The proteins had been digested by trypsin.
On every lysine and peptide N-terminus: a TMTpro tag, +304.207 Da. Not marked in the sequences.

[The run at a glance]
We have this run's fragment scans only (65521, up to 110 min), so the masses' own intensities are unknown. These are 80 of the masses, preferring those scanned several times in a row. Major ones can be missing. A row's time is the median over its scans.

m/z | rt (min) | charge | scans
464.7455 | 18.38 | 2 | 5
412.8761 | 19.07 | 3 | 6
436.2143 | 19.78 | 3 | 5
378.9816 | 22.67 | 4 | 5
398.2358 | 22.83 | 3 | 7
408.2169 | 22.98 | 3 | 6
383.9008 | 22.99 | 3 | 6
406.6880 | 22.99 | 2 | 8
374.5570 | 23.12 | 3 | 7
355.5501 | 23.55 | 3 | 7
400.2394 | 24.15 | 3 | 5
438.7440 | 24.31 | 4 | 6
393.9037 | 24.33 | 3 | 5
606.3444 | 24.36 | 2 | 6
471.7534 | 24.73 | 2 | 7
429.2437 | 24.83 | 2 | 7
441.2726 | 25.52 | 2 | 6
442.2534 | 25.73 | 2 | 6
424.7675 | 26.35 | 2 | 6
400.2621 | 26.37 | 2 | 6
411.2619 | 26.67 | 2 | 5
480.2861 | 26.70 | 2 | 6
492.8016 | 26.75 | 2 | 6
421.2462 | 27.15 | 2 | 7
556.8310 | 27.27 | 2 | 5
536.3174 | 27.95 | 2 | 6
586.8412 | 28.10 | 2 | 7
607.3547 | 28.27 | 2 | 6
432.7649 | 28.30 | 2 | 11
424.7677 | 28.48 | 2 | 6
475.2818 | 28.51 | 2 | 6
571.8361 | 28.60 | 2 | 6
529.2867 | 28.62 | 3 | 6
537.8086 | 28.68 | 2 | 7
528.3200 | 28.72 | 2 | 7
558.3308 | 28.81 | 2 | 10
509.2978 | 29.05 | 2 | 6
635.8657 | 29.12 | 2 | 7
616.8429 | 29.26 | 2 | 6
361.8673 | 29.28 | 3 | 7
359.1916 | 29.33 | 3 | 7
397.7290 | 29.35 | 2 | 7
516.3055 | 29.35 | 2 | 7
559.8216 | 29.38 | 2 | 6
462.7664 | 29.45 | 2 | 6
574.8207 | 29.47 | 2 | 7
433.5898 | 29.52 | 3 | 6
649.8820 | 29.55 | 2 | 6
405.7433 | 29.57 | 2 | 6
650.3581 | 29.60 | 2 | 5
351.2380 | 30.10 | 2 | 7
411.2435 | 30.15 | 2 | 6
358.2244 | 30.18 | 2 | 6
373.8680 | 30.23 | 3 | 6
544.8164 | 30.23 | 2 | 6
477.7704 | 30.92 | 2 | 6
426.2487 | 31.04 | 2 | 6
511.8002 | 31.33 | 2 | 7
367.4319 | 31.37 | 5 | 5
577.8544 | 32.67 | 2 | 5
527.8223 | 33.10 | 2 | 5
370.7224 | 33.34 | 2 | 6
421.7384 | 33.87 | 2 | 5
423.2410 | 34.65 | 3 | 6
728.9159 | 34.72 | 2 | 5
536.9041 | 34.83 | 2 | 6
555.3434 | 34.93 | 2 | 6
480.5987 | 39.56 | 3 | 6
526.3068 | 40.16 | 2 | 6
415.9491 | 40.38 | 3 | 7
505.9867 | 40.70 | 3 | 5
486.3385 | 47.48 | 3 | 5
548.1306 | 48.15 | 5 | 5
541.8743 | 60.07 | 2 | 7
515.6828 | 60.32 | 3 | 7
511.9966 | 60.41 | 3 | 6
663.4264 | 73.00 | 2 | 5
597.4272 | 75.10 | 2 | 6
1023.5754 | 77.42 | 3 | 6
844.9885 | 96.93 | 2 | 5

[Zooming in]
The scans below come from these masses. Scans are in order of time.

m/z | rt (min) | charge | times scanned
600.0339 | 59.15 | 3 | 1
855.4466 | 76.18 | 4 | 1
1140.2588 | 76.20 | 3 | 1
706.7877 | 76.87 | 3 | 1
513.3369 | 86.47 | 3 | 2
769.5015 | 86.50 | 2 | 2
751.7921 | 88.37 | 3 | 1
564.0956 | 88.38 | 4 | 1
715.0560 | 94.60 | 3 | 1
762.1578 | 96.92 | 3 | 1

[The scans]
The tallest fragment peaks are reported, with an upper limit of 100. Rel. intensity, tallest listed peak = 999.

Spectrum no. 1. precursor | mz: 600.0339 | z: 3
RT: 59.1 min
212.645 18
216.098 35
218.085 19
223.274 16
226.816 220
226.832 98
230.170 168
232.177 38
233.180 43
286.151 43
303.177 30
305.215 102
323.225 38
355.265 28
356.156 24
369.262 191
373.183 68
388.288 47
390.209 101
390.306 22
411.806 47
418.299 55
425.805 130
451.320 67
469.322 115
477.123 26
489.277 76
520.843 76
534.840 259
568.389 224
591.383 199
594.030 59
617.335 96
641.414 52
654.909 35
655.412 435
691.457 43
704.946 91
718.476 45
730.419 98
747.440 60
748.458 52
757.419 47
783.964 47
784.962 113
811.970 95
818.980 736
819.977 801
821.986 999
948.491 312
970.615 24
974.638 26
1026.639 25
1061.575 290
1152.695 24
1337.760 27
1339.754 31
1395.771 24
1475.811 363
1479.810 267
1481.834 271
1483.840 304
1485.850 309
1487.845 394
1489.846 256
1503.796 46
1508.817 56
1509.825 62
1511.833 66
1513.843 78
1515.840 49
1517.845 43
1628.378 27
Call: KISMLQVSQR
Reliability: near certain
Lower-ranked matches: -
Peak labels:
| m/z | ion |
|---|---|
| 655.412 | b6^2+ |
| 948.491 | y8 |
| 1061.575 | y9 |
| 534.840 | b4^2+ |
| 591.383 | b5^2+ |
| 369.262 | b1^2+ |
| 425.805 | b2^2+ |
| 469.322 | b3^2+ |
| 305.215 | whole tag |
| 390.209 | y3 |
| 730.419 | y6 |
| 617.335 | y5 |
| 704.946 | b7^2+ |
| 489.277 | y4 |
| 373.183 | y3-NH3 |
| 594.030 | precursor-H2O^3+ |
| 748.458 | b8^2+ |
| 286.151 | y2-NH3 |
| 303.177 | y2 |

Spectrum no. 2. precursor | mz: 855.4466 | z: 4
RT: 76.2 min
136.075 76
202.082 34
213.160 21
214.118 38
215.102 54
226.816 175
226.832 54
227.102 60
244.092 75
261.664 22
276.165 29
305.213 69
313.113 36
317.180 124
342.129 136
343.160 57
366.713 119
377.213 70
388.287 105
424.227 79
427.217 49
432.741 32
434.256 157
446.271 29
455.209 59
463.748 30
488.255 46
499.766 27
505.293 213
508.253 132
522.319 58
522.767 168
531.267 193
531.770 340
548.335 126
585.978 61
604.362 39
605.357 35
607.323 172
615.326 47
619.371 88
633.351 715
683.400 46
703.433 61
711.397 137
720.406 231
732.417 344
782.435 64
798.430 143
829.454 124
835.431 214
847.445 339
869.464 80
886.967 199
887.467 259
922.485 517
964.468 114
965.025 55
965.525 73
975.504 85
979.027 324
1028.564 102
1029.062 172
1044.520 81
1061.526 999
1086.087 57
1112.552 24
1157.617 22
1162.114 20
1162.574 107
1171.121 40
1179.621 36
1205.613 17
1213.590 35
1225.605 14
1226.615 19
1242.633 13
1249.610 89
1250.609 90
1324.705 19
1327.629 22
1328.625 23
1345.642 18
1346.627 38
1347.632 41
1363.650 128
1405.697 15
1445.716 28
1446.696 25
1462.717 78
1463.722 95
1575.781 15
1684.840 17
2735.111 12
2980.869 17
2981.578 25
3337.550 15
Call: EAQVDQSYKDAIVNSTPEDIVMTTR
Reliability: near certain
Lower-ranked matches: -
Peak labels:
| m/z | ion |
|---|---|
| 1061.526 | y9 |
| 633.351 | b3 |
| 922.485 | b11^2+ |
| 732.417 | b4 |
| 847.445 | b5 |
| 979.027 | b12^2+ |
| 887.467 | b10^2+ iso1 |
| 720.406 | y6 |
| 835.431 | y7 |
| 505.293 | b2 |
| 886.967 | b10^2+ |
| 531.267 | y9^2+ |
| 1029.062 | b13^2+ iso1 |
| 607.323 | y5 |
| 434.256 | b1 |
| 798.430 | int(SYKD) |
| 711.397 | int(YKD) |
| 342.129 | int(PED) |
| 508.253 | y4 |
| 1363.650 | y12 |
| 548.335 | int(KD) |
| 829.454 | b9^2+ |
| 964.468 | y8 |
| 1162.574 | y10 |
| 1028.564 | b13^2+ |
| 1463.722 | y13 iso1 |
| 1250.609 | y11 iso1 |
| 1249.610 | y11 |
| 619.371 | int(KDA) |
| 975.504 | b6 |
| 1044.520 | b7-H2O |
| 1462.717 | y13 |
| 136.075 | immonium Y |
| 244.092 | int(DQ) |
| 377.213 | y3 |
| 305.213 | whole tag |
| 782.435 | int(YKDA) |
| 227.102 | int(PE) |
| 455.209 | int(PEDI) |
| 343.160 | int(QVD) |
| 215.102 | int(VD) |
| 683.400 | int(SYK) |
| 1347.632 | y12-NH3 iso1 |
| 214.118 | int(VN) |
| 1346.627 | y12-NH3 |
| 1179.621 | b16^2+ |
| 605.357 | a3 |
| 202.082 | int(NS) |
| 276.165 | y2 |
| 213.160 | int(IV) |
| 1226.615 | b8 iso1 |
| 1345.642 | y12-H2O |
| 1225.605 | b8 |

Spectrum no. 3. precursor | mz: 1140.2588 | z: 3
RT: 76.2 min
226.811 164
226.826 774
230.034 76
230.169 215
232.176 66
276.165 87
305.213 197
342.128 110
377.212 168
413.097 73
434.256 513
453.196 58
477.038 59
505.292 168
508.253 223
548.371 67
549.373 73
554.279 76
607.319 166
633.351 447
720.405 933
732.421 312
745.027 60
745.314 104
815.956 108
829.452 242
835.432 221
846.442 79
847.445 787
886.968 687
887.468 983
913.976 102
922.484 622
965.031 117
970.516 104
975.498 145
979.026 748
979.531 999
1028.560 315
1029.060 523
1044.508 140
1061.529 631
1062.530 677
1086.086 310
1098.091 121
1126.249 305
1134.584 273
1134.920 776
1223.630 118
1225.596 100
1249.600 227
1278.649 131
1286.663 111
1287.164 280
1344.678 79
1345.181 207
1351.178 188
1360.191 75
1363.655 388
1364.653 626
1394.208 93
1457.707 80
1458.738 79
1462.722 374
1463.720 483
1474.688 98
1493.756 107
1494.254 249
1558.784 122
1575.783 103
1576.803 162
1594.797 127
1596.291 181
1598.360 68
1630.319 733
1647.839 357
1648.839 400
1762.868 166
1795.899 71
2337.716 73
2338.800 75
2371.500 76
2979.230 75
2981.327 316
The same neutral mass as scan 2, in a different charge state and at about the same time. The peaks in common include scan 2's y4, y5, y6, y7, y9, y11, y12 and y13.
Call: EAQVDQSYKDAIVNSTPEDIVMTTR
Reliability: near certain
Lower-ranked matches: -
Peak labels:
| m/z | ion |
|---|---|
| 979.531 | b12^2+ iso1 |
| 887.468 | b10^2+ iso1 |
| 720.405 | y6 |
| 847.445 | b5 |
| 1134.920 | precursor-NH3^3+ iso1 |
| 979.026 | b12^2+ |
| 886.968 | b10^2+ |
| 1062.530 | b7 |
| 1061.529 | y9 |
| 1364.653 | y12 iso1 |
| 922.484 | b11^2+ |
| 1029.060 | b13^2+ iso1 |
| 434.256 | b1 |
| 1463.720 | y13 iso1 |
| 633.351 | b3 |
| 1363.655 | y12 |
| 1462.722 | y13 |
| 1028.560 | b13^2+ |
| 732.421 | b4 |
| 1287.164 | y20^2+ iso1 |
| 1134.584 | precursor-NH3^3+ |
| 829.452 | b9^2+ |
| 1249.600 | y11 |
| 508.253 | y4 |
| 835.432 | y7 |
| 305.213 | whole tag |
| 505.292 | b2 |
| 377.212 | y3 |
| 607.319 | y5 |
| 975.498 | b6 |
| 1558.784 | y14-NH3 |
| 1286.663 | y20^2+ |
| 342.128 | int(PED) |
| 970.516 | b12-NH3^2+ |
| 913.976 | b11-NH3^2+ |
| 1225.596 | b8 |
| 276.165 | y2 |
| 554.279 | int(PEDIV) |

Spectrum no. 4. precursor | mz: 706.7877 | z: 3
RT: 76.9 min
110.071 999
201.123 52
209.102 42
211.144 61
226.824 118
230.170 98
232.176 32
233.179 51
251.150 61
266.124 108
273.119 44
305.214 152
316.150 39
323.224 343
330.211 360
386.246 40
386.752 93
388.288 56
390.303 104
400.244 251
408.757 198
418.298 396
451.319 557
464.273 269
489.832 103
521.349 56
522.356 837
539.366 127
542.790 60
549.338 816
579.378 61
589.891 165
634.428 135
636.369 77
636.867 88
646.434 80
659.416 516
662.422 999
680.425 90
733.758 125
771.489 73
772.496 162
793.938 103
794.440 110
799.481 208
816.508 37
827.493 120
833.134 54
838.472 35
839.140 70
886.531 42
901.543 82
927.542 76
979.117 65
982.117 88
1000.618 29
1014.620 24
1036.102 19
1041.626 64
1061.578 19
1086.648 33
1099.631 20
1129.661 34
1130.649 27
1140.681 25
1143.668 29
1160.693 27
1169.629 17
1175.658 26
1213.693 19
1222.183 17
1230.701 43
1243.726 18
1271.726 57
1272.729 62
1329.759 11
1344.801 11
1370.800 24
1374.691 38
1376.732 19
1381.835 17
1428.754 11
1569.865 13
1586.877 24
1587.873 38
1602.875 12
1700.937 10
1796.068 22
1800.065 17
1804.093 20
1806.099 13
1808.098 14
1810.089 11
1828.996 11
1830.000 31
Call: KQLVTIFTQK
Reliability: near certain
Lower-ranked matches: -
Peak labels:
| m/z | ion |
|---|---|
| 451.319 | y1 |
| 589.891 | b5^2+ |
| 305.214 | whole tag |
| 539.366 | b4^2+ |
| 827.493 | y4 |
| 489.832 | b3^2+ |
| 680.425 | y3 |
| 646.434 | b6^2+ |
| 1041.626 | y6 |
| 579.378 | y2 |
| 1381.835 | y9 |

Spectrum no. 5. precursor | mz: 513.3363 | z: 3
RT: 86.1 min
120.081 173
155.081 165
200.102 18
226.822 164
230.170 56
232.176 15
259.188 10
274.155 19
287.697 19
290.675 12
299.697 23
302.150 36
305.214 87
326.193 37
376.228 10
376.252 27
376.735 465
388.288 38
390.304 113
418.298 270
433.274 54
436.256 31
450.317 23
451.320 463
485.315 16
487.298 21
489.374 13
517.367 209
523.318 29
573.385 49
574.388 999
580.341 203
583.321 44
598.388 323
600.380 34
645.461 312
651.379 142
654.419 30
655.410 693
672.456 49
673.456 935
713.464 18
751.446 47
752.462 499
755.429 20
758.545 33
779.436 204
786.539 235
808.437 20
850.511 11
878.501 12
Call: LVGVLPGFK
Reliability: near certain
Lower-ranked matches: -
Peak labels:
| m/z | ion |
|---|---|
| 574.388 | b3 |
| 673.456 | b4 |
| 655.410 | y3 |
| 752.462 | y4 |
| 376.735 | y4^2+ |
| 451.320 | y1 |
| 598.388 | y2 |
| 645.461 | a4 |
| 418.298 | b1 |
| 786.539 | b5 |
| 517.367 | b2 |
| 120.081 | immonium F |
| 155.081 | int(PG) |
| 390.304 | a1 |
| 305.214 | whole tag |
| 433.274 | y5^2+ |
| 302.150 | int(PGF) |
| 758.545 | a5 |
| 299.697 | y2^2+ |
| 489.374 | a2 |

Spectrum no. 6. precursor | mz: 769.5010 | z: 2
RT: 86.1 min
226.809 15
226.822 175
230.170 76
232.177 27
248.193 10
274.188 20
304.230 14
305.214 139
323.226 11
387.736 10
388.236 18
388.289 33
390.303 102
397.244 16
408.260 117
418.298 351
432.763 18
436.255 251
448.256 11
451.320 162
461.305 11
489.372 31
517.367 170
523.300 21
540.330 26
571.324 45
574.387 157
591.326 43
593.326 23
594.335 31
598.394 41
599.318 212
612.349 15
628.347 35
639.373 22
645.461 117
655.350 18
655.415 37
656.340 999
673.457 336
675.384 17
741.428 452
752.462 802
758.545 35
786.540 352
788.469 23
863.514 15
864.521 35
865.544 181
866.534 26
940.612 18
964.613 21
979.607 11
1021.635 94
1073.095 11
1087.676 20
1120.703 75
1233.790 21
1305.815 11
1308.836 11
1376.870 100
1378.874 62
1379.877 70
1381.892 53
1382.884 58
The same neutral mass as scan 5, in a different charge state and at about the same time. Shared peaks include that scan's b1, b2, b3, b4, b5, y1, y3 and y4.
Call: LVGVLPGFK
Reliability: near certain
Lower-ranked matches: -
Peak labels:
| m/z | ion |
|---|---|
| 752.462 | y4 |
| 786.540 | b5 |
| 418.298 | b1 |
| 673.457 | b4 |
| 865.544 | y5 |
| 517.367 | b2 |
| 451.320 | y1 |
| 574.387 | b3 |
| 305.214 | whole tag |
| 645.461 | a4 |
| 390.303 | a1 |
| 1021.635 | y7 |
| 1120.703 | y8 |
| 655.415 | y3 |
| 758.545 | a5 |
| 489.372 | a2 |
| 964.613 | y6 |
| 1087.676 | b8 |
| 940.612 | b7 |

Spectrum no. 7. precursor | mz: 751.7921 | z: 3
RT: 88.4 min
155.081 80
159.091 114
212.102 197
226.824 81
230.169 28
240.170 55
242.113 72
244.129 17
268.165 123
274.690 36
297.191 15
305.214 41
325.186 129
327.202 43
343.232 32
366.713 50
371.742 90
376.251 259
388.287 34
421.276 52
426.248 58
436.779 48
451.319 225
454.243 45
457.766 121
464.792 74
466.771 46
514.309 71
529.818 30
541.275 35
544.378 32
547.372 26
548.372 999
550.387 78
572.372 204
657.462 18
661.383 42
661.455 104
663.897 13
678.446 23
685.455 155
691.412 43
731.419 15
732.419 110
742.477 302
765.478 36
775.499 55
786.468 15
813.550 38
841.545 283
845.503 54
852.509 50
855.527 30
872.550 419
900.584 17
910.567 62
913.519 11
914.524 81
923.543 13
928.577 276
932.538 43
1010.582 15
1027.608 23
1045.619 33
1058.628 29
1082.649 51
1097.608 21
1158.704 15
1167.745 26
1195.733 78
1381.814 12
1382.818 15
Call: APVLGVSPGLWPNLPK
Reliability: near certain
Lower-ranked matches: -
Peak labels:
| m/z | ion |
|---|---|
| 548.372 | y2 |
| 872.550 | y5 |
| 742.477 | b5 |
| 841.545 | b6 |
| 928.577 | b7 |
| 376.251 | b1 |
| 451.319 | y1 |
| 572.372 | b3 |
| 212.102 | int(PN) |
| 685.455 | b4 |
| 325.186 | int(PNL) |
| 268.165 | int(PGL) |
| 159.091 | immonium W |
| 661.455 | y3 |
| 155.081 | int(PG) |
| 1195.733 | b10 |
| 242.113 | int(SPG) |
| 910.567 | b7-H2O |
| 775.499 | y4 |
| 1082.649 | b9 |
| 436.779 | y5^2+ |
| 454.243 | int(PGLW) |
| 305.214 | whole tag |
| 813.550 | a6 |
| 274.690 | y2^2+ |
| 544.378 | a3 |
| 529.818 | y6^2+ |
| 855.527 | y5-NH3 |
| 1058.628 | y6 |
| 1167.745 | a10 |
| 657.462 | a4 |
| 900.584 | a7 |
| 244.129 | int(GVS) |
| 1382.818 | b11 iso1 |
| 1381.814 | b11 |
Likely interfering peptide: LDQAISLLSSASSQVK (3+), giving y2 550.387, b3 661.383, y3 678.446, b4 732.419, y4 765.478, b5 845.503, y5 852.509, y6 923.543, b6 932.538, y7 1010.582, b7 1045.619, y8 1097.608, b8 1158.704

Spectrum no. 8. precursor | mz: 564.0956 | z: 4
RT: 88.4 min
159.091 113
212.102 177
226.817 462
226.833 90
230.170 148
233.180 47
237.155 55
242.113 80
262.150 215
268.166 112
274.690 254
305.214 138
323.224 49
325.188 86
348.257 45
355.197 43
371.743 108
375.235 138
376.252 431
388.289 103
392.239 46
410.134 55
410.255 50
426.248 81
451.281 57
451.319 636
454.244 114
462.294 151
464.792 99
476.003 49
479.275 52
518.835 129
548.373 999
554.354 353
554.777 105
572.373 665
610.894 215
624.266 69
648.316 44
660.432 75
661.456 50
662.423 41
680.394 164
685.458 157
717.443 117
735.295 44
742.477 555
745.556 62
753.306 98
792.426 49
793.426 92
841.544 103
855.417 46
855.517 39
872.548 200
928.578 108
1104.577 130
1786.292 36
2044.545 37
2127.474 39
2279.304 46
The same neutral mass as scan 7, in a different charge state and at about the same time. The peaks in common include that scan's b5, b6, b7, y1, y2, y2^2+, y3 and y5.
Call: APVLGVSPGLWPNLPK
Reliability: near certain
Lower-ranked matches: -
Peak labels:
| m/z | ion |
|---|---|
| 548.373 | y2 |
| 572.373 | b3 |
| 451.319 | y1 |
| 742.477 | b5 |
| 376.252 | b1 |
| 274.690 | y2^2+ |
| 872.548 | y5 |
| 212.102 | int(PN) |
| 685.458 | b4 |
| 305.214 | whole tag |
| 454.244 | int(PGLW) |
| 159.091 | immonium W |
| 268.166 | int(PGL) |
| 928.578 | b7 |
| 841.544 | b6 |
| 325.188 | int(PNL) |
| 242.113 | int(SPG) |
| 661.456 | y3 |
| 348.257 | a1 |
| 355.197 | int(SPGL) |

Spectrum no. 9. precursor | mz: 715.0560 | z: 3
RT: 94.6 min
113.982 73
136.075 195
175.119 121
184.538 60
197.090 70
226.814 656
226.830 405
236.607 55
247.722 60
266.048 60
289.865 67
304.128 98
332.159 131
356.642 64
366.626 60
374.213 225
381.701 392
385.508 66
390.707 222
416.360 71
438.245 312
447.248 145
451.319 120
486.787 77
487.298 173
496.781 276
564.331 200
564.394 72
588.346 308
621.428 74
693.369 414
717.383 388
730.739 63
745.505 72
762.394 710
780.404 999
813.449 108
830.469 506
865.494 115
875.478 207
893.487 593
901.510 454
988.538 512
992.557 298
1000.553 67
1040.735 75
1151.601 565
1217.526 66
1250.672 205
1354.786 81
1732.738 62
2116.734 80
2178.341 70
Call: STAESIVYSALETLAQR
Reliability: near certain
Lower-ranked matches: -
Peak labels:
| m/z | ion |
|---|---|
| 780.404 | b5 |
| 762.394 | b5-H2O |
| 893.487 | b6 |
| 1151.601 | y10 |
| 988.538 | y9 |
| 830.469 | y7 |
| 901.510 | y8 |
| 693.369 | b4 |
| 717.383 | y6 |
| 588.346 | y5 |
| 992.557 | b7 |
| 374.213 | y3 |
| 875.478 | b6-H2O |
| 1250.672 | y11 |
| 564.331 | b3 |
| 136.075 | immonium Y |
| 487.298 | y4 |
| 175.119 | y1 |
| 865.494 | a6 |
| 813.449 | y7-NH3 |

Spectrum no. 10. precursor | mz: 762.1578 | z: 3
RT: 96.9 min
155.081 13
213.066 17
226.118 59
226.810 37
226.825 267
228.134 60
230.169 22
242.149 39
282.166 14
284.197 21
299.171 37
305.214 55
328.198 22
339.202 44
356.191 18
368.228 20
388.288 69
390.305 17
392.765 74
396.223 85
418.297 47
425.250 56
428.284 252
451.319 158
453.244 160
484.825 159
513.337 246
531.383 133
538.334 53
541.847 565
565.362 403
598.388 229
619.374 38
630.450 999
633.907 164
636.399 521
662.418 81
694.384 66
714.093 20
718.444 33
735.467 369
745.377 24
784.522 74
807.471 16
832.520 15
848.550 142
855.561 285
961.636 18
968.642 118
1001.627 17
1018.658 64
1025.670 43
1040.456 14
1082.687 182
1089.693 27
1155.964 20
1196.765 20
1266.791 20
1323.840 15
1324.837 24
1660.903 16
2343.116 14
Call: LLVPGALGGLAGLLVANK
Reliability: near certain
Lower-ranked matches: -
Peak labels:
| m/z | ion |
|---|---|
| 630.450 | b3 |
| 636.399 | y3 |
| 565.362 | y2 |
| 735.467 | y4 |
| 855.561 | b6 |
| 1082.687 | b9 |
| 453.244 | int(PGALGG) |
| 451.319 | y1 |
| 848.550 | y5 |
| 531.383 | b2 |
| 968.642 | b7 |
| 396.223 | int(PGALG) |
| 784.522 | b5 |
| 1018.658 | y7 |
| 228.134 | int(LGG) |
| 226.118 | int(PGA) |
| 305.214 | whole tag |
| 418.297 | b1 |
| 339.202 | int(PGAL) |
| 1025.670 | b8 |
| 242.149 | int(GAL) |
| 619.374 | y3-NH3 |
| 299.171 | int(GALG) |
| 718.444 | y4-NH3 |
| 1089.693 | y8 |
| 284.197 | int(GLL) |
| 961.636 | y6 |
| 1001.627 | y7-NH3 |
| 390.305 | a1 |
| 1323.840 | b12 |
| 155.081 | int(PG) |

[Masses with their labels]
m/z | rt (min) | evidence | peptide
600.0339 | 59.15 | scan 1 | KISMLQVSQR
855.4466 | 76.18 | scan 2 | EAQVDQSYKDAIVNSTPEDIVMTTR
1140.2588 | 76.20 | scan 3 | EAQVDQSYKDAIVNSTPEDIVMTTR
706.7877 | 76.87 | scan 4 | KQLVTIFTQK
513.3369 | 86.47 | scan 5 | LVGVLPGFK
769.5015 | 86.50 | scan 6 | LVGVLPGFK
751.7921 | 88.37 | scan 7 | APVLGVSPGLWPNLPK
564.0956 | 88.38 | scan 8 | APVLGVSPGLWPNLPK
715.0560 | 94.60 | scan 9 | STAESIVYSALETLAQR
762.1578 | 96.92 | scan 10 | LLVPGALGGLAGLLVANK